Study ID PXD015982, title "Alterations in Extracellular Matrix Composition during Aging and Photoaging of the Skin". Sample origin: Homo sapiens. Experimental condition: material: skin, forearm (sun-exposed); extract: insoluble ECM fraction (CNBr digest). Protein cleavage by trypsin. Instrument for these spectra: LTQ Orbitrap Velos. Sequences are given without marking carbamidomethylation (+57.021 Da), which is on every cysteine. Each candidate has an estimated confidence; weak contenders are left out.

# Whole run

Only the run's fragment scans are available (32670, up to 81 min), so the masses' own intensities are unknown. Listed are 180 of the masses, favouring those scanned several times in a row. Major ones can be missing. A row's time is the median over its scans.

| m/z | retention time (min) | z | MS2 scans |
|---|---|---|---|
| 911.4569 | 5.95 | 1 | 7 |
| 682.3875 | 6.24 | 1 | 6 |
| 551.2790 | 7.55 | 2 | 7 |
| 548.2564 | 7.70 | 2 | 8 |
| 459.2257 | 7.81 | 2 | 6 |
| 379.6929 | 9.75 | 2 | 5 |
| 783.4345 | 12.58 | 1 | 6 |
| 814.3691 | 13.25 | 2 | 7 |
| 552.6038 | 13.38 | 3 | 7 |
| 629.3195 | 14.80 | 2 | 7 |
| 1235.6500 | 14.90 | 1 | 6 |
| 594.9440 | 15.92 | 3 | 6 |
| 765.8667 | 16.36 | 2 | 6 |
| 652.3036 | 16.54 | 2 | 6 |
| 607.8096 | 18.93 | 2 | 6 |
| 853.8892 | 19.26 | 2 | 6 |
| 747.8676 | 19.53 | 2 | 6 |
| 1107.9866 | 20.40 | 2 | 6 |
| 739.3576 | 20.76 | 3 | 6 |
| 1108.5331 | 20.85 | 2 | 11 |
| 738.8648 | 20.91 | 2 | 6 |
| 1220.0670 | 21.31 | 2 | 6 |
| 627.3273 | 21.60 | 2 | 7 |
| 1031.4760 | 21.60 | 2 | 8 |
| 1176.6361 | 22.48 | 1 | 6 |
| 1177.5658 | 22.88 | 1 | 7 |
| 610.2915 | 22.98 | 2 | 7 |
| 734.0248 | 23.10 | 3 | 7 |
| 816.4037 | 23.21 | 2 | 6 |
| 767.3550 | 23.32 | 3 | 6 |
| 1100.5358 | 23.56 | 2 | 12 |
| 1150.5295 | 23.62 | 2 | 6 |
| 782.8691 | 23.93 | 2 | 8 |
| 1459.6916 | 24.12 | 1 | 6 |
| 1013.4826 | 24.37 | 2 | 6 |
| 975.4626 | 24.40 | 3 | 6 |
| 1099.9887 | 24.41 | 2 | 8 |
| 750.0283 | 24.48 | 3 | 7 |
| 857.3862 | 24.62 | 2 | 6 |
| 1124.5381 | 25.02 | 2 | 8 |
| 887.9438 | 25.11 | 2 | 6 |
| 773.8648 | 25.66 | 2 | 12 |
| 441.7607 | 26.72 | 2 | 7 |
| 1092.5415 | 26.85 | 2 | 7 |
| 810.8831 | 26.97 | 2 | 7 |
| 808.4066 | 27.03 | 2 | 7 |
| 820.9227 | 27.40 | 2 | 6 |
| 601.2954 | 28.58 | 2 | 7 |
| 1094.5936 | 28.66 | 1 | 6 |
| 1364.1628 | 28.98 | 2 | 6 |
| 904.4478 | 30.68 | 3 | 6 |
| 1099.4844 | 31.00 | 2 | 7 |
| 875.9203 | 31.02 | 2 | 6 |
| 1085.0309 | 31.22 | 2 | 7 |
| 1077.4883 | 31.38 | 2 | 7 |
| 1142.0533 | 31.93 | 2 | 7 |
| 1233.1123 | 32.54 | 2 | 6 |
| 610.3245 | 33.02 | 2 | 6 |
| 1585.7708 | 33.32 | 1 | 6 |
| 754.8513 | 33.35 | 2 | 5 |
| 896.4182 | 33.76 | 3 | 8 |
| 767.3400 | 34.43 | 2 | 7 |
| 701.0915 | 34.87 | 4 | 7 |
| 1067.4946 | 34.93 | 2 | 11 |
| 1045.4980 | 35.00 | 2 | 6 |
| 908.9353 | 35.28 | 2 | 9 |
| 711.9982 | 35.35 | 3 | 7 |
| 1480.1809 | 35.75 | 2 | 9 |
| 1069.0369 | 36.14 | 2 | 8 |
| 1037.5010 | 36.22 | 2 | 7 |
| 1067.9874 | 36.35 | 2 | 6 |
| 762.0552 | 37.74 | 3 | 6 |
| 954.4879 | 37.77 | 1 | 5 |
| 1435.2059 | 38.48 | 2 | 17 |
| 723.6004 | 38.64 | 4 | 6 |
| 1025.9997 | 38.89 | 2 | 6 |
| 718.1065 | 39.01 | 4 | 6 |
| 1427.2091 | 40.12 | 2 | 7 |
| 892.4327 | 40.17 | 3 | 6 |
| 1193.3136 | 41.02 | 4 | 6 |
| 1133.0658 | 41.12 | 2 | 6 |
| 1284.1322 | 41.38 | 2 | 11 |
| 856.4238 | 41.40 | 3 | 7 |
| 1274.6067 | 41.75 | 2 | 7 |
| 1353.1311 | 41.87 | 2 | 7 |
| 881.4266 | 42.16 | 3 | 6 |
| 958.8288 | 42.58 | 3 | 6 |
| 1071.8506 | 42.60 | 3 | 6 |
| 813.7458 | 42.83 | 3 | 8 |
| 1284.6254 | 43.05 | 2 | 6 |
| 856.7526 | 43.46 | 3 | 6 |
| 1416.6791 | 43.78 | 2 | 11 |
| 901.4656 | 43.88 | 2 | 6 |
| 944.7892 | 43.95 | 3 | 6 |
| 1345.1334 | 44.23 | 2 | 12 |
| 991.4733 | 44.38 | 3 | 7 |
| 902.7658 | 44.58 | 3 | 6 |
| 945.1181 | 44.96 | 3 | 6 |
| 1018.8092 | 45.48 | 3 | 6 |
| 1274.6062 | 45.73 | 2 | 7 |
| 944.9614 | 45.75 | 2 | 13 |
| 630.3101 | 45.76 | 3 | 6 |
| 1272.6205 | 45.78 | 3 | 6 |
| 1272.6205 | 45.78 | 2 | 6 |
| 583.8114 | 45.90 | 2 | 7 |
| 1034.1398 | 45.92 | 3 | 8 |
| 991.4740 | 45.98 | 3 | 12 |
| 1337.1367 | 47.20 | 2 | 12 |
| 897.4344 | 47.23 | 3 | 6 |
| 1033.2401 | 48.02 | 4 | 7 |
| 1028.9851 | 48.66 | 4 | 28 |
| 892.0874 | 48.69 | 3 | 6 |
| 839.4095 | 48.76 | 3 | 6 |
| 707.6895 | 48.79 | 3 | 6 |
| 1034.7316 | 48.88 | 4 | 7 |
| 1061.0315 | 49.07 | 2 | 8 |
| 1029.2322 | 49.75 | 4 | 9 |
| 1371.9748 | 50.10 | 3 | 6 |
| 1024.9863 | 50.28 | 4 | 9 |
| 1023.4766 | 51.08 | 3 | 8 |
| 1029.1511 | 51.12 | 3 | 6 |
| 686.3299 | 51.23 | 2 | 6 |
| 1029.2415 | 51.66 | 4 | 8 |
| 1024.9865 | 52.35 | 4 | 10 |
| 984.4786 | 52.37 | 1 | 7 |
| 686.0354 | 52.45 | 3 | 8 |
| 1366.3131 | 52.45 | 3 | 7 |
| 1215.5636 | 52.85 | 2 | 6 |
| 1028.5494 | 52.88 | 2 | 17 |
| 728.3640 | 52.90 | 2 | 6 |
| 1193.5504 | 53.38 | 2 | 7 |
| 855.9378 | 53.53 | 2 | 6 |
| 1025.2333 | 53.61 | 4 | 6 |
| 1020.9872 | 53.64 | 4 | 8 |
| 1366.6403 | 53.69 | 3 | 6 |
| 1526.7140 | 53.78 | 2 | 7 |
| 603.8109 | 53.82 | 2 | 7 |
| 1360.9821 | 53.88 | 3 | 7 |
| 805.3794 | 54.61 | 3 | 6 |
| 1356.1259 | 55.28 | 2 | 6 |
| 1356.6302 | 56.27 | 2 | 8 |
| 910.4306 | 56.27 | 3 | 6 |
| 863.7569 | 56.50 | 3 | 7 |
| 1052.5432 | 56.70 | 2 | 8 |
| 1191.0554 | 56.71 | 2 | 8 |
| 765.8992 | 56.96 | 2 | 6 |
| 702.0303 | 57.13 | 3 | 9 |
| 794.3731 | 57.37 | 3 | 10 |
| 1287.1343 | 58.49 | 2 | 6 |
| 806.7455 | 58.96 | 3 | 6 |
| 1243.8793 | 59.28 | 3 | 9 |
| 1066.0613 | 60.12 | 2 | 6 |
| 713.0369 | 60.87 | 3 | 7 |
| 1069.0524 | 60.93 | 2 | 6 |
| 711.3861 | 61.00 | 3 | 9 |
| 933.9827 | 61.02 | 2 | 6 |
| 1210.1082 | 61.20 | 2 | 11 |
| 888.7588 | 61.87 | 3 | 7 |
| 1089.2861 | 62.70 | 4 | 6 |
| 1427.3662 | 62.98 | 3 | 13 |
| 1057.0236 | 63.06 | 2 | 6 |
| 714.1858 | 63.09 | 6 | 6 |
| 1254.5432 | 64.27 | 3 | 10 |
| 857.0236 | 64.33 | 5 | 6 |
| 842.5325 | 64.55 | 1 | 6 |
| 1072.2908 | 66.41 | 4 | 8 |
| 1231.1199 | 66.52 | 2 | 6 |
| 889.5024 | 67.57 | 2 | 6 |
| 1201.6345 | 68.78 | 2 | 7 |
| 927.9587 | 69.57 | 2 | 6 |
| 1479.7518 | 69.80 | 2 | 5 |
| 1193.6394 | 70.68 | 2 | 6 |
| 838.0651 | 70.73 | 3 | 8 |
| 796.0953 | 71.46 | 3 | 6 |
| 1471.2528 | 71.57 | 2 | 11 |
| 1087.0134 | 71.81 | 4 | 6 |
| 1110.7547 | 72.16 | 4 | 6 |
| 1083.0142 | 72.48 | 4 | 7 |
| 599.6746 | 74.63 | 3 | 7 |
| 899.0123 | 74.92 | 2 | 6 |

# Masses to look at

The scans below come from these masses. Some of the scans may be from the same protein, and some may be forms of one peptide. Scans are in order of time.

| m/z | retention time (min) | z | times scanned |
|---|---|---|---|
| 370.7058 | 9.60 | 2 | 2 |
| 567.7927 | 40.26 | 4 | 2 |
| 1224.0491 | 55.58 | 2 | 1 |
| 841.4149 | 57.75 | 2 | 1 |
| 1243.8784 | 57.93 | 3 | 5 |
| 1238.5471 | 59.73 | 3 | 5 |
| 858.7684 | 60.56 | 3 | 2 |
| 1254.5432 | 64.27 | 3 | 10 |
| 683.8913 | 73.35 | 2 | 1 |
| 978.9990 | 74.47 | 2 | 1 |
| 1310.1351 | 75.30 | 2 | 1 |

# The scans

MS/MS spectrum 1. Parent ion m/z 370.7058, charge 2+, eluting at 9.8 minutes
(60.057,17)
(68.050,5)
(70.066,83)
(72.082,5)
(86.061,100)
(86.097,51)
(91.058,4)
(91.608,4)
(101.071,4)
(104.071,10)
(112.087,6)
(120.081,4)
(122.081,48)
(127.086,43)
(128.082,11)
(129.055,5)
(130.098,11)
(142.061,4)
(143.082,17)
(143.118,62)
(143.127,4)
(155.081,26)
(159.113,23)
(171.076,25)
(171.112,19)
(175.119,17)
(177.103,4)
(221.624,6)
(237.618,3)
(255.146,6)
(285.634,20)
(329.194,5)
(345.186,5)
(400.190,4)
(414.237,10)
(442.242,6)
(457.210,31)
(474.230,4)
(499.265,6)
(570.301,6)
Suggested sequence: GLAGPP(+15.99)GR - 65%; or GLAGP(+15.99)PGR - 10%
The site of the modification is ambiguous.
Peak identities (first sequence):
* 70.066 = imm. P
* 143.118 = a2
* 86.097 = imm. L/I
* 171.112 = b2
* 175.119 = y1
* 570.301 = y6
* 499.265 = y5
* 221.624 = y4++
* 112.087 = imm. R-NH3
* 442.242 = y4
* 345.186 = y3

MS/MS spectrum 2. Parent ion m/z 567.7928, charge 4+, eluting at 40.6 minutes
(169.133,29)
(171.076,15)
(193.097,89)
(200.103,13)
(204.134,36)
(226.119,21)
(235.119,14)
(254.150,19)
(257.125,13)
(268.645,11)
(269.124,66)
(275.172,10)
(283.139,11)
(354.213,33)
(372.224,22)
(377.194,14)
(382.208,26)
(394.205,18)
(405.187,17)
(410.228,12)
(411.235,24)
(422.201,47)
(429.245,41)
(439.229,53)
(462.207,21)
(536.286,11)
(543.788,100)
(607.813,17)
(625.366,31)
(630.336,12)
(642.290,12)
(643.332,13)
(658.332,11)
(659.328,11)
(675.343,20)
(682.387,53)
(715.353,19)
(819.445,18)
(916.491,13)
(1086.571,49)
Suggested sequence: GYPGNIGPVGAAGAP(+15.99)GPHGPVGPAGK - 40%
Peak identities:
* 543.788 = y12++
* 193.097 = a2
* 269.124 = int(PGN)
* 439.229 = int(PGNIG)
* 682.387 = y8
* 1086.571 = y12
* 429.245 = y5
* 204.134 = y2
* 354.213 = y4-H2O
* 625.366 = y7
* 382.208 = int(PGNI)
* 372.224 = y4
* 462.207 = int(P(+15.99)GPHG)
* 226.119 = int(GPA)
* 254.150 = int(GPV)
* 819.445 = y9
* 607.813 = y14++
* 405.187 = int(P(+15.99)GPH)
* 171.076 = int(P(+15.99)G)
* 235.119 = int(PH)
* 200.103 = int(GAA)
* 643.332 = y15++
* 257.125 = int(GAAG)
* 916.491 = y10
* 410.228 = y9++
* 642.290 = b7-NH3
* 283.139 = int(GPAG)
* 536.286 = int(PGNIGP)
* 275.172 = y3

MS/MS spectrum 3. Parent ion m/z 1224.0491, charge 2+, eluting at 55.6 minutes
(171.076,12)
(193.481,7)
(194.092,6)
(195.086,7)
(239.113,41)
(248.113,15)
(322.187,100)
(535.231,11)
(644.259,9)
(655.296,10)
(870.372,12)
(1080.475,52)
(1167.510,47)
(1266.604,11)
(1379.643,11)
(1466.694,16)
Suggested sequence: HTAAGDEGGGQSLVSPGSCLEDFR - 90%
Peak identities:
* 322.187 = y2
* 1080.475 = y9
* 1167.510 = y10
* 239.113 = b2
* 1466.694 = y13
* 535.231 = b6-H2O

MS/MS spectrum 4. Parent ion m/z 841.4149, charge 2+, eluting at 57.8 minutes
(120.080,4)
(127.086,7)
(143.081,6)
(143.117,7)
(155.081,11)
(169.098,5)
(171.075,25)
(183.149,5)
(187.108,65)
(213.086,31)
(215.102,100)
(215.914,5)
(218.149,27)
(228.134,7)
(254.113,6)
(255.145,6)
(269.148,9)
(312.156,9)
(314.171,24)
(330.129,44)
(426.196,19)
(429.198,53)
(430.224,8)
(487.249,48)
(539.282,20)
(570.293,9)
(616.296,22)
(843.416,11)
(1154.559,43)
Suggested sequence: VDVDVPDVNIEGPDAK - 99%
Peak identities:
* 215.102 = b2
* 187.108 = a2
* 429.198 = b4
* 487.249 = y5
* 330.129 = int(DVD)
* 1154.559 = y11
* 213.086 = int(PD)
* 218.149 = y2
* 314.171 = b3
* 616.296 = y6
* 539.282 = int(PDVNI)
* 426.196 = int(PDVN)
* 843.416 = y8
* 155.081 = int(GP)
* 312.156 = int(DVP)
* 430.224 = y4
* 228.134 = int(NI)
* 127.086 = int(GP-CO)

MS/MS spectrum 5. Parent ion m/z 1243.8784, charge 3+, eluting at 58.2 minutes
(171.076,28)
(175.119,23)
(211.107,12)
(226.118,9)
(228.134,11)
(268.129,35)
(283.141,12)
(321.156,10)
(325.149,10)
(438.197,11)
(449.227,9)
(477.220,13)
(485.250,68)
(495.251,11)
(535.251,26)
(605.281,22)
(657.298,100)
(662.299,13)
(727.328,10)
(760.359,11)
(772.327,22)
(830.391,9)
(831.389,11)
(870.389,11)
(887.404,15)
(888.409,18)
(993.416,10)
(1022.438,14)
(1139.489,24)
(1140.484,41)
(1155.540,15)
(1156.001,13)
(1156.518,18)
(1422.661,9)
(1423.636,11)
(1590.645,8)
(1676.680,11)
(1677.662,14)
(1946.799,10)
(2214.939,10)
Suggested sequence: GPQGHQGPAGPP(+15.99)GPPGPP(+15.99)GP(+15.99)P(+15.99)GVSGGGYDFGYDGDFYR - 10%; or GPQGHQGPAGPP(+15.99)GPPGP(+15.99)P(+15.99)GPP(+15.99)GVSGGGYDFGYDGDFYR - 10%; or GPQGHQGPAGPP(+15.99)GPP(+15.99)GPP(+15.99)GP(+15.99)PGVSGGGYDFGYDGDFYR - 10%; or GPQGHQGPAGPP(+15.99)GPP(+15.99)GP(+15.99)P(+15.99)GPPGVSGGGYDFGYDGDFYR - 10%
The site of the modification is ambiguous.
Peak identities (first sequence):
* 657.298 = y5
* 485.250 = y3
* 268.129 = int(GPP(+15.99))
* 171.076 = int(P(+15.99)G)
* 535.251 = int(PGPP(+15.99)GP(+15.99))
* 1139.489 = y9
* 175.119 = y1
* 772.327 = y6
* 605.281 = b6
* 887.404 = b10
* 662.299 = b7
* 477.220 = b5
* 283.141 = b3
* 211.107 = int(PP(+15.99))
* 870.389 = b10-NH3
* 321.156 = y2-NH3
* 325.149 = int(GPP(+15.99)G)
* 226.118 = int(PQ)
* 449.227 = a5
* 830.391 = b9

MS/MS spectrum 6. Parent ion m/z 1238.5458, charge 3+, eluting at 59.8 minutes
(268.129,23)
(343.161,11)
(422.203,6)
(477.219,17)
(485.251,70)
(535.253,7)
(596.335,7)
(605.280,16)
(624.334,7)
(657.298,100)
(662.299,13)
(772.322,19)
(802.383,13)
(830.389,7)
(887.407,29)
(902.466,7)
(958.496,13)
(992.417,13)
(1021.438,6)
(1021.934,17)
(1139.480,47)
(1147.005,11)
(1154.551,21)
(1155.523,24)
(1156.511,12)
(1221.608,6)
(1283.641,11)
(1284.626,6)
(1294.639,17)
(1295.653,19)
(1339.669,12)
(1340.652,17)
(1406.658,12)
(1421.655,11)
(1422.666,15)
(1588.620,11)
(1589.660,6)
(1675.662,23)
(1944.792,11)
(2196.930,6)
Suggested sequence: GPQGHQGPAGPP(+15.99)GP(+15.99)PGPPGPP(+15.99)GVSGGGYDFGYDGDFYR - 15%; or GPQGHQGPAGP(+15.99)PGPP(+15.99)GPPGPP(+15.99)GVSGGGYDFGYDGDFYR - 15%
The site of the modification is ambiguous.
Peak identities (first sequence):
* 657.298 = y5
* 485.251 = y3
* 1139.480 = y9
* 887.407 = b10
* 268.129 = int(GPP(+15.99))
* 1675.662 = y15
* 1154.551 = b13
* 772.322 = y6
* 477.219 = b5
* 605.280 = b6
* 1422.666 = b16 isotope
* 992.417 = y8
* 662.299 = b7
* 1147.005 = y22++
* 1421.655 = b16
* 1588.620 = y14
* 1944.792 = y18
* 830.389 = b9
* 535.253 = int(PP(+15.99)GP(+15.99)PG)
* 1021.438 = y19++
* 422.203 = int(PGPP(+15.99)G)

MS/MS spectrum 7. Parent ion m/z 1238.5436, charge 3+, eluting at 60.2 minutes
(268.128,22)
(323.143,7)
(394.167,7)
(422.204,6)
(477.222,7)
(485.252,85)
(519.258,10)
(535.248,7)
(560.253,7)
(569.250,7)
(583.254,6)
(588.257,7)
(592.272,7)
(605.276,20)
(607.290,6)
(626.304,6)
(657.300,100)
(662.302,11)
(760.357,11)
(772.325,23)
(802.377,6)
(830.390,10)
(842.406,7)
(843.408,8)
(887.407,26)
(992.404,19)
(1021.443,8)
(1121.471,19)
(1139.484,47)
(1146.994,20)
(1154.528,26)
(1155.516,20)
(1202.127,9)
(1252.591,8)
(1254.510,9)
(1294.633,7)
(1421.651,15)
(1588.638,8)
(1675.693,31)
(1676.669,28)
Suggested sequence: GPQGHQGPAGPP(+15.99)GPP(+15.99)GPPGP(+15.99)PGVSGGGYDFGYDGDFYR - 15%; or GPQGHQGPAGP(+15.99)PGPP(+15.99)GPPGPP(+15.99)GVSGGGYDFGYDGDFYR - 15%; or GPQGHQGPAGP(+15.99)PGPP(+15.99)GPP(+15.99)GPPGVSGGGYDFGYDGDFYR - 5%
The site of the modification is ambiguous.
Peak identities (first sequence):
* 657.300 = y5
* 485.252 = y3
* 1139.484 = y9
* 1675.693 = y15
* 1154.528 = b13
* 887.407 = b10
* 772.325 = y6
* 268.128 = int(GPP(+15.99))
* 1146.994 = y22++
* 605.276 = b6
* 1121.471 = y9-H2O
* 992.404 = y8
* 1421.651 = b16
* 662.302 = b7
* 830.390 = b9
* 519.258 = int(PP(+15.99)GPPG)
* 1254.510 = y10
* 1588.638 = y14
* 1021.443 = y19++
* 477.222 = b5
* 569.250 = b13-NH3++
* 588.257 = b6-NH3
* 323.143 = b7-NH3++
* 422.204 = int(P(+15.99)GPPG)
* 626.304 = b14++
* 583.254 = y4-NH3

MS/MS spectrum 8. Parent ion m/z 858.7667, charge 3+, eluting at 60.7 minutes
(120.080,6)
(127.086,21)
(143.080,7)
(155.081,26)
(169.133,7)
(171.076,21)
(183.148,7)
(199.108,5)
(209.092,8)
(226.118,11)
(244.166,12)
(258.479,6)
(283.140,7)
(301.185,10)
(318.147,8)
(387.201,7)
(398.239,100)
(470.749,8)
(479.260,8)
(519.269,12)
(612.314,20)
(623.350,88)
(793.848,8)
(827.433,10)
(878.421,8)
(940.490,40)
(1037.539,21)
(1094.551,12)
Suggested sequence: MKMPTFSTP(+15.99)GAKGEGPDVHMTLPK at M+1 - 45%; or M(+15.99)KMPTFSTPGAKGEGPDVHMTLPK at M+1 - 5%; or MKM(+15.99)PTFSTPGAKGEGPDVHMTLPK at M+1 - 5%
The site of the modification is ambiguous.
Peak identities (first sequence):
* 940.490 = y8
* 1037.539 = y9
* 612.314 = y11++
* 1094.551 = y10
* 244.166 = y2
* 519.269 = y9++
* 470.749 = y8++
* 120.080 = imm. F

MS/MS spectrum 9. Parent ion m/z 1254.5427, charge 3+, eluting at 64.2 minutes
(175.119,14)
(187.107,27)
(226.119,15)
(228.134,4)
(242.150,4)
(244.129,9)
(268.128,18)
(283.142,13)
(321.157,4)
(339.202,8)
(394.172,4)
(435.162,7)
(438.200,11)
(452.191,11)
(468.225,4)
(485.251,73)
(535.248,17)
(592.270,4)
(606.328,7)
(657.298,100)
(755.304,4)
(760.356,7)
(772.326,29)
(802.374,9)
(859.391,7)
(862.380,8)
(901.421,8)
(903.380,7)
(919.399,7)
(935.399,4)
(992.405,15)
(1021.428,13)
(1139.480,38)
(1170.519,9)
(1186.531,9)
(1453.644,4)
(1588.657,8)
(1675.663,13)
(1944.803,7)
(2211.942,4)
Suggested sequence: not identified

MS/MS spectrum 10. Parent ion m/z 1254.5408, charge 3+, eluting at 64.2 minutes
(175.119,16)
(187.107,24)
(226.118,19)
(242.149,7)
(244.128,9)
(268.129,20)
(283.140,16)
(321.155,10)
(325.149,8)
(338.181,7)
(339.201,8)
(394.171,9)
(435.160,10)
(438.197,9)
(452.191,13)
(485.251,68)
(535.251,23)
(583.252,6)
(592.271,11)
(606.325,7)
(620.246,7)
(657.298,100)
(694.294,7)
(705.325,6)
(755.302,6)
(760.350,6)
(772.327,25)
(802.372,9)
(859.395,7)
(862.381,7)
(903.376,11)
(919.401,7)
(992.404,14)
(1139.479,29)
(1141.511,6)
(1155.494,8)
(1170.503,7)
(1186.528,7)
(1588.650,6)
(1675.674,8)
Suggested sequence: none found

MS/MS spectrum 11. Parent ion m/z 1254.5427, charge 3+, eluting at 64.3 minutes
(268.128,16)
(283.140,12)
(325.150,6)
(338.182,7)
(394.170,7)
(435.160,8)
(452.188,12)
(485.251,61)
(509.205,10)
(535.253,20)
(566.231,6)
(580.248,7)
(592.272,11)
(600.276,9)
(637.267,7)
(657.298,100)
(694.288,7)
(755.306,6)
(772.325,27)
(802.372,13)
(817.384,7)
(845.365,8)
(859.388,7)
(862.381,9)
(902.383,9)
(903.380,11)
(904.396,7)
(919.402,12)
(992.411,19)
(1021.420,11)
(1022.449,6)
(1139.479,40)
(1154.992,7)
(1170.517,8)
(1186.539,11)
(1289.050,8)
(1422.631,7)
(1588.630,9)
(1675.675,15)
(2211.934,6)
Suggested sequence: GP(+15.99)QGH(+15.99)QGPAGP(+15.99)PGP(+15.99)PGPP(+15.99)GPP(+15.99)GVSGGGYDFGYDGDFYR - 30%
Peak identities:
* 657.298 = y5
* 485.251 = y3
* 1139.479 = y9
* 772.325 = y6
* 535.253 = int(P(+15.99)PGP(+15.99)PG)
* 992.411 = y8
* 268.128 = int(GP(+15.99)P)
* 1675.675 = y15
* 919.402 = b10
* 452.188 = int(P(+15.99)QGH(+15.99))
* 283.140 = int(QGP)
* 1021.420 = y19++
* 509.205 = b5
* 600.276 = y4
* 1588.630 = y14
* 902.383 = b10-NH3
* 862.381 = b9
* 1154.992 = y22++
* 694.288 = b7
* 637.267 = b6
* 338.182 = y2
* 580.248 = int(P(+15.99)QGH(+15.99)Q)
* 325.150 = int(GP(+15.99)PG)
* 755.306 = y6-NH3
* 2211.934 = y21

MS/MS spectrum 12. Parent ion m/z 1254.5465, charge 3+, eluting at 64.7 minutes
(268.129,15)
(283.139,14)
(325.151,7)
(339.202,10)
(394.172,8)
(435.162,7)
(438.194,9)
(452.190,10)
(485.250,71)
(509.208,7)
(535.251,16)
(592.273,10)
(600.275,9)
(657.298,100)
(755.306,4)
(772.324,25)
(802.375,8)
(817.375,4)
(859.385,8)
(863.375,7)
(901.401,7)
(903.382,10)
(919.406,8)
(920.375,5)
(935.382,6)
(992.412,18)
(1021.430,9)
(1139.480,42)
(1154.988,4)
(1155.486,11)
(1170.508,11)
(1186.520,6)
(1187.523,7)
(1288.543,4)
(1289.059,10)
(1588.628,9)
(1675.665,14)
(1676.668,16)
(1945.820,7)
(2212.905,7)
Suggested sequence: unidentified

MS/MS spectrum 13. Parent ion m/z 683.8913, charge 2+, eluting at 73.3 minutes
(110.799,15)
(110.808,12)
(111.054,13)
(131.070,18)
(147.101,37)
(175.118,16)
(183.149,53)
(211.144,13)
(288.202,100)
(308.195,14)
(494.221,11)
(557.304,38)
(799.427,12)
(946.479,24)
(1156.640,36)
Suggested sequence: LPPLFLEPGDLR - 99%
Peak identities:
* 288.202 = y2
* 183.149 = a2
* 557.304 = y5
* 1156.640 = y10
* 175.118 = y1
* 308.195 = b3
* 211.144 = b2
* 799.427 = y7

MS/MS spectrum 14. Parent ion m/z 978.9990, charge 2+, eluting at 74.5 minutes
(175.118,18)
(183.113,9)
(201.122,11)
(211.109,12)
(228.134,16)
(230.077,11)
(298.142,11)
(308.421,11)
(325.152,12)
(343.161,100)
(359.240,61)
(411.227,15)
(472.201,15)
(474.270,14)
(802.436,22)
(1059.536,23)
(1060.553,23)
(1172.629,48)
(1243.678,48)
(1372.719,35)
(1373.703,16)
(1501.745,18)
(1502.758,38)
Suggested sequence: LNDLEEALQQ(+0.98)AKEDLAR - 55%; or LNDLEEALQ(+0.98)QAKEDLAR - 45%
The site of the modification is ambiguous.
Peak identities (first sequence):
* 343.161 = b3
* 359.240 = y3
* 1243.678 = y11
* 1172.629 = y10
* 1372.719 = y12
* 1059.536 = y9
* 802.436 = y7
* 175.118 = y1
* 1501.745 = y13
* 228.134 = b2
* 472.201 = int(NDLE)
* 474.270 = y4
* 211.109 = b2-NH3
* 325.152 = b3-H2O
* 230.077 = int(ND)

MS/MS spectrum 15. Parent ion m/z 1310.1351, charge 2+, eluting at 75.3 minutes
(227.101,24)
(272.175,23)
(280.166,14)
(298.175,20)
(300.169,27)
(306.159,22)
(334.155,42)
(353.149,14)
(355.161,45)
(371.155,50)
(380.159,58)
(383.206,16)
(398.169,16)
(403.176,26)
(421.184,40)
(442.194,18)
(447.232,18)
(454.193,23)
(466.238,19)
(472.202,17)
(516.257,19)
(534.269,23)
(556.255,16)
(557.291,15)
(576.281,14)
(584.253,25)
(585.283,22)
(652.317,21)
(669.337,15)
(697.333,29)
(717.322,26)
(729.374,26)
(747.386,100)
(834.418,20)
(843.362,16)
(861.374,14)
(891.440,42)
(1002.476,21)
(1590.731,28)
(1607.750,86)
Suggested sequence: unassigned

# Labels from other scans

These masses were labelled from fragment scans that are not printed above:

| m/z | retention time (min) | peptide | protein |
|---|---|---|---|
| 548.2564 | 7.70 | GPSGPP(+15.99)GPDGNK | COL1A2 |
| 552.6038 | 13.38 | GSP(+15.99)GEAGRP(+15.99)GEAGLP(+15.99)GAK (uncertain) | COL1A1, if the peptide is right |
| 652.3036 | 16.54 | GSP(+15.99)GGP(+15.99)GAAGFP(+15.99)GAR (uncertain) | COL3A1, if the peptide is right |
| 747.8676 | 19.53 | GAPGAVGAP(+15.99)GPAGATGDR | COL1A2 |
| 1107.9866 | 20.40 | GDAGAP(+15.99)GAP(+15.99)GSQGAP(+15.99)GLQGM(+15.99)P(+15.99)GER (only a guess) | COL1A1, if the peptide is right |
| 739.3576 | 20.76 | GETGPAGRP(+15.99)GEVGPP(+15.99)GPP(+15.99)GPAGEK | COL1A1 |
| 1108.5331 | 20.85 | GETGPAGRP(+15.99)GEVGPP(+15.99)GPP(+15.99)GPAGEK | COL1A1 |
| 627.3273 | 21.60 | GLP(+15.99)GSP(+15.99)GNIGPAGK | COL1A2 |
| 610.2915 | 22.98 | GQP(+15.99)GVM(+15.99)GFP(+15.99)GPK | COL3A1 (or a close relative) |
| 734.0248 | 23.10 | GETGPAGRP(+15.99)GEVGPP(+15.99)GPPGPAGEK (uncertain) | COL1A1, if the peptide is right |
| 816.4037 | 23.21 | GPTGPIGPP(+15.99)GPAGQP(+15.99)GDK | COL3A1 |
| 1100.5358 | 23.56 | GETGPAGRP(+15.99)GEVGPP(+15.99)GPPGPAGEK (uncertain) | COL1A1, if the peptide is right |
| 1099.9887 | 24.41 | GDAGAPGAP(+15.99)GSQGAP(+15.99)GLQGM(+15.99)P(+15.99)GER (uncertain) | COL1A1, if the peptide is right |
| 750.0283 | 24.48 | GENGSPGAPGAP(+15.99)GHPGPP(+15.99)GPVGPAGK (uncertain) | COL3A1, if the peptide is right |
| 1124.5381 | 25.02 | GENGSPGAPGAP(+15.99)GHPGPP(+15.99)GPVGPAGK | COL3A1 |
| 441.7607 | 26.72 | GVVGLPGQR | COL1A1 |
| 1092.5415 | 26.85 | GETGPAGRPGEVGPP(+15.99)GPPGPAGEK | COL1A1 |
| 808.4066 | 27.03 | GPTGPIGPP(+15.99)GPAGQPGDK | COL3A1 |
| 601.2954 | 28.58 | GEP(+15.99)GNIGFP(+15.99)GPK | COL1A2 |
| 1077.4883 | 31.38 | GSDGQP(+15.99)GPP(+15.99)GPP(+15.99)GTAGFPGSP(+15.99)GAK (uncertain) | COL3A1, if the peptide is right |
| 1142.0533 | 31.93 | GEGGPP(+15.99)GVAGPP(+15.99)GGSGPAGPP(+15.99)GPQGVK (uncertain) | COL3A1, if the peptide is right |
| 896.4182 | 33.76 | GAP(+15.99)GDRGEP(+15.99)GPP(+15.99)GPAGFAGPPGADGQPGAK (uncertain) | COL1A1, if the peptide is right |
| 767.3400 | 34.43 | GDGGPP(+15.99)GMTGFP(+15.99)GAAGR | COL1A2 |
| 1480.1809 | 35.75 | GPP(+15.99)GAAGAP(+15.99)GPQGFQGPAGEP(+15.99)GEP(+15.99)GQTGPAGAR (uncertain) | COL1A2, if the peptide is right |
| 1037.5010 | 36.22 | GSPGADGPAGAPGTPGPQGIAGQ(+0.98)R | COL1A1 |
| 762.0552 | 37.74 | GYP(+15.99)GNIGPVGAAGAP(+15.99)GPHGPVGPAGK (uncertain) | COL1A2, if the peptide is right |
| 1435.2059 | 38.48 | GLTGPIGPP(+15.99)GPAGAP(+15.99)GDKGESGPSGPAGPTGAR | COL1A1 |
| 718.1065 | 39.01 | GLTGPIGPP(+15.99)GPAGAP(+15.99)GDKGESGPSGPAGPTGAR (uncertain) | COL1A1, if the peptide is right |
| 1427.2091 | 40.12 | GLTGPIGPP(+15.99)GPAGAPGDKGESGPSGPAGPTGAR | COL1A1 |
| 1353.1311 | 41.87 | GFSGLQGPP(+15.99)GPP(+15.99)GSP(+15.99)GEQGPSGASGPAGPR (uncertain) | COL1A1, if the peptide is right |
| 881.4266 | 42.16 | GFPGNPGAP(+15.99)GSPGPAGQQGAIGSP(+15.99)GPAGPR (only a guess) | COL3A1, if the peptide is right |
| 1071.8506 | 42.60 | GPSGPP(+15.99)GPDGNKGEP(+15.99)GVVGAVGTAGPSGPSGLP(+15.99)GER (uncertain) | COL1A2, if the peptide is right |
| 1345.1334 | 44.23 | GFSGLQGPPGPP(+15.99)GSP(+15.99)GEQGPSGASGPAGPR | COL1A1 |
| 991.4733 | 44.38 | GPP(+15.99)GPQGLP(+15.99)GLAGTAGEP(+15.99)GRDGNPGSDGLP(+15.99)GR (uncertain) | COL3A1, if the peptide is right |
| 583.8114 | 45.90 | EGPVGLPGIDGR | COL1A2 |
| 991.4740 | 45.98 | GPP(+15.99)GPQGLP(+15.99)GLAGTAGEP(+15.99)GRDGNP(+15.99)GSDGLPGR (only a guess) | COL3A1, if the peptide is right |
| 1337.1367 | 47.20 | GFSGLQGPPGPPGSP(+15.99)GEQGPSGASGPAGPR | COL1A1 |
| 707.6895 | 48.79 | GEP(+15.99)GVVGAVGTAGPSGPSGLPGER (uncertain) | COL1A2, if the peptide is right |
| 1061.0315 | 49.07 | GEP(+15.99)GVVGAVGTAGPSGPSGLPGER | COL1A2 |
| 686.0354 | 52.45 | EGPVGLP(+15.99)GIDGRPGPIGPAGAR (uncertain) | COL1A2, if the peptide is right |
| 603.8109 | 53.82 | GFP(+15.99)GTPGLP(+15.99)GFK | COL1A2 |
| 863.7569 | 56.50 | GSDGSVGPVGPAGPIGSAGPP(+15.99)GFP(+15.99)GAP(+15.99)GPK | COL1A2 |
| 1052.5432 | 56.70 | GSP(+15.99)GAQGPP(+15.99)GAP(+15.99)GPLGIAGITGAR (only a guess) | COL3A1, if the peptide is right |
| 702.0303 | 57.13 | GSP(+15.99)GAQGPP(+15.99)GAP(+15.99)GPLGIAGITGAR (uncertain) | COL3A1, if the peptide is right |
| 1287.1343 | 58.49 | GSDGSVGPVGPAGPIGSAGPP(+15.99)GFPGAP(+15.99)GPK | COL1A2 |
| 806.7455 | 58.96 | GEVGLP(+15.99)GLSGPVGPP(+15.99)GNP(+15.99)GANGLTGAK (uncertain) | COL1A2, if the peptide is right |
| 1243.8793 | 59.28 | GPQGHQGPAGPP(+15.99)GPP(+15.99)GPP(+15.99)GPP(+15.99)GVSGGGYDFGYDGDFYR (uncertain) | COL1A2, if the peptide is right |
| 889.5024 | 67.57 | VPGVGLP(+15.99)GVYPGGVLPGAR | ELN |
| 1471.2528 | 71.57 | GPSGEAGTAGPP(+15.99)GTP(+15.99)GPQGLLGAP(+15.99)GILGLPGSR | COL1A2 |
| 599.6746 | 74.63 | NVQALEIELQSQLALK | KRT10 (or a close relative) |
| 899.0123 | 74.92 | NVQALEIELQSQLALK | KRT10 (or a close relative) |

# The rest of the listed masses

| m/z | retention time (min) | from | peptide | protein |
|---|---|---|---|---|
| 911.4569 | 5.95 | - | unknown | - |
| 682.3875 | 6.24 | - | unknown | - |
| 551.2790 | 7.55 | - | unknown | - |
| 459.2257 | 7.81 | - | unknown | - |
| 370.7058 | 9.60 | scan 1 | GLAGPP(+15.99)GR (uncertain) | COL7A1, if the peptide is right |
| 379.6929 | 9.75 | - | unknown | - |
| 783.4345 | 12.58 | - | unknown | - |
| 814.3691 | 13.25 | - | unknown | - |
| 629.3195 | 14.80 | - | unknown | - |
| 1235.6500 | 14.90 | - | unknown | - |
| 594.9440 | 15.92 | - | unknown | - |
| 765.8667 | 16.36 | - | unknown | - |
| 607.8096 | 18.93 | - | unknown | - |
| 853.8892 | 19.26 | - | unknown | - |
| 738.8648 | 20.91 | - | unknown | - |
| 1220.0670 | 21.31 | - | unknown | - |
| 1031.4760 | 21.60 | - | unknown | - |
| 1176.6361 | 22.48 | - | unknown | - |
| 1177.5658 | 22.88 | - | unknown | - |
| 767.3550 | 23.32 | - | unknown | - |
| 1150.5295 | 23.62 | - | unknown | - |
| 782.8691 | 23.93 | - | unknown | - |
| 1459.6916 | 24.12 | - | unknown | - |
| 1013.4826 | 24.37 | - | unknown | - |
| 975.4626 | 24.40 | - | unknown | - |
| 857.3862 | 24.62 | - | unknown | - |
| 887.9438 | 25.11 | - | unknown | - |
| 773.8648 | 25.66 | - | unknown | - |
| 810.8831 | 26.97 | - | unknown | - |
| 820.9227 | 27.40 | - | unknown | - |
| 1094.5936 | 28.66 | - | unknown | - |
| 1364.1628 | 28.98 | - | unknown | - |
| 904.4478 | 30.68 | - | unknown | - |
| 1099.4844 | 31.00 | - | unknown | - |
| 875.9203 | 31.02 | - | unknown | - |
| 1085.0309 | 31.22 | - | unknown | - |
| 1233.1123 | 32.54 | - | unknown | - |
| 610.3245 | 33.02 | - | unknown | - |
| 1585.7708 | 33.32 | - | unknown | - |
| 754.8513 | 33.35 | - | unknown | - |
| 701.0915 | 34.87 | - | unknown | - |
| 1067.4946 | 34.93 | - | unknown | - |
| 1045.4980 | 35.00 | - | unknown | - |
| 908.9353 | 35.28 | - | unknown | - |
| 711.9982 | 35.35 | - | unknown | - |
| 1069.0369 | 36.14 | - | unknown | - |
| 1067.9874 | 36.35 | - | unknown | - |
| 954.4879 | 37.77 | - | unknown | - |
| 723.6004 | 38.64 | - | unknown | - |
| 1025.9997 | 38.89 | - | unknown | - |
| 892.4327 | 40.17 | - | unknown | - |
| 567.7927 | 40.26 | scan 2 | GYPGNIGPVGAAGAP(+15.99)GPHGPVGPAGK (only a guess) | COL1A2, if the peptide is right |
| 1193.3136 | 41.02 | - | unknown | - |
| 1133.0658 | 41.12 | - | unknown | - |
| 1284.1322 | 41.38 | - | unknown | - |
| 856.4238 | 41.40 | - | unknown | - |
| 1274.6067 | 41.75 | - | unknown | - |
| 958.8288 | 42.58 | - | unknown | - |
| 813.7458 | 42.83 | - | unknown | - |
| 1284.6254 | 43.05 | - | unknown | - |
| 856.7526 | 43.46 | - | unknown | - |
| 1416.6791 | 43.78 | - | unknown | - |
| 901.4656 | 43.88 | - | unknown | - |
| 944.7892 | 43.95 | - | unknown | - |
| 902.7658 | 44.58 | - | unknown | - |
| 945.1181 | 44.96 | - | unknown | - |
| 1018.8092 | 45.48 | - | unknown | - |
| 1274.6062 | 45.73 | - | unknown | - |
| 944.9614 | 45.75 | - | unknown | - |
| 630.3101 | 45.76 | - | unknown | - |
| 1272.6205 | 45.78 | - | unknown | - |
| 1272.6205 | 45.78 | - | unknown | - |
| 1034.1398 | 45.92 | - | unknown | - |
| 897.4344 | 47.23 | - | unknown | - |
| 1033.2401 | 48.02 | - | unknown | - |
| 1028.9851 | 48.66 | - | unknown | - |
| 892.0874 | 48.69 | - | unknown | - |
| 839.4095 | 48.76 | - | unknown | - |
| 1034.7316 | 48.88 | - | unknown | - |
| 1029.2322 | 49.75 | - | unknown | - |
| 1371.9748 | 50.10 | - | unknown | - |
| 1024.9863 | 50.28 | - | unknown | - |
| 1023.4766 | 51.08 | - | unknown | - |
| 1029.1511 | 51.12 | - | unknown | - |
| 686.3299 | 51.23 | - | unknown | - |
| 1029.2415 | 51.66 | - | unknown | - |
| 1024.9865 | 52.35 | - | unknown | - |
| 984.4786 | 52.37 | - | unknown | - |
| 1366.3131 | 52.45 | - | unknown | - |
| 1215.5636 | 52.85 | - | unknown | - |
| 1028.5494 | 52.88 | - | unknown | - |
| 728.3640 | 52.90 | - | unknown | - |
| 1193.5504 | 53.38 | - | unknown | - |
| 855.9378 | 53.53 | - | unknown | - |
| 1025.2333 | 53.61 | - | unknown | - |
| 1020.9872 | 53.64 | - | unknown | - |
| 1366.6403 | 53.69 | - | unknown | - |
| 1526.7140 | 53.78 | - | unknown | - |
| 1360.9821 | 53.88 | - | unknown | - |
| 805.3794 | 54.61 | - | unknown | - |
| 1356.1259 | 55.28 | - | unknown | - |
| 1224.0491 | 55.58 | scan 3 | HTAAGDEGGGQSLVSPGSCLEDFR | COL4A2 |
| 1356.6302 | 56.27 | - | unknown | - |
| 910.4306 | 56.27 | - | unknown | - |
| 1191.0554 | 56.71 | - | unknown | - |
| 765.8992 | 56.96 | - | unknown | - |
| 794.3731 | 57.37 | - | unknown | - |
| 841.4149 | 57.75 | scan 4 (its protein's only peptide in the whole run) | VDVDVPDVNIEGPDAK | AHNAK (rests on one peptide) |
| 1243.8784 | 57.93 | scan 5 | GPQGHQGPAGPP(+15.99)GPPGPP(+15.99)GP(+15.99)P(+15.99)GVSGGGYDFGYDGDFYR (only a guess) | COL1A2, if the peptide is right |
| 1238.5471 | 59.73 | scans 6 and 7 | GPQGHQGPAGPP(+15.99)GPP(+15.99)GPPGP(+15.99)PGVSGGGYDFGYDGDFYR (only a guess) | COL1A2, if the peptide is right |
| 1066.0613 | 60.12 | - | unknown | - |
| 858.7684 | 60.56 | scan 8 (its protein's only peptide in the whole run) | MKMPTFSTP(+15.99)GAKGEGPDVHMTLPK at M+1 (only a guess) | AHNAK, if the peptide is right (rests on one peptide) |
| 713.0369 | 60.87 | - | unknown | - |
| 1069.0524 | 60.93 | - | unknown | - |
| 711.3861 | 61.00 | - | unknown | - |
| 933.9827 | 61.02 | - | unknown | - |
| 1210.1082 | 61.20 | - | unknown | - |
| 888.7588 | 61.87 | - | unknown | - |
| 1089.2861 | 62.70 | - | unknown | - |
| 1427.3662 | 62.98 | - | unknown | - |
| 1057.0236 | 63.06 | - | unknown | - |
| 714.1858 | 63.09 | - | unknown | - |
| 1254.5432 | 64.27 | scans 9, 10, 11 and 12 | GP(+15.99)QGH(+15.99)QGPAGP(+15.99)PGP(+15.99)PGPP(+15.99)GPP(+15.99)GVSGGGYDFGYDGDFYR (only a guess) | COL1A2, if the peptide is right |
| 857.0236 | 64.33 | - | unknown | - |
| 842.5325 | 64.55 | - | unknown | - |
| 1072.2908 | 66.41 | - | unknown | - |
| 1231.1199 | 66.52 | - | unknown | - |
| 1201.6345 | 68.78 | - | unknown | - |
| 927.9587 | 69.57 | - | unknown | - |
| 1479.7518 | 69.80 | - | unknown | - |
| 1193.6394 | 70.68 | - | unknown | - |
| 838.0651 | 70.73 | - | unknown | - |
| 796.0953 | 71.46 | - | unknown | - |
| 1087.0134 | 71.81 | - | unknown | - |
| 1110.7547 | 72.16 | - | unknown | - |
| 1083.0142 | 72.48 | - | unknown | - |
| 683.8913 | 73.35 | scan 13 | LPPLFLEPGDLR | MT-CO2 |
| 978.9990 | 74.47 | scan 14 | LNDLEEALQQ(+0.98)AKEDLAR (site uncertain) | KRT2 (or a close relative) |
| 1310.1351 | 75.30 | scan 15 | unknown | - |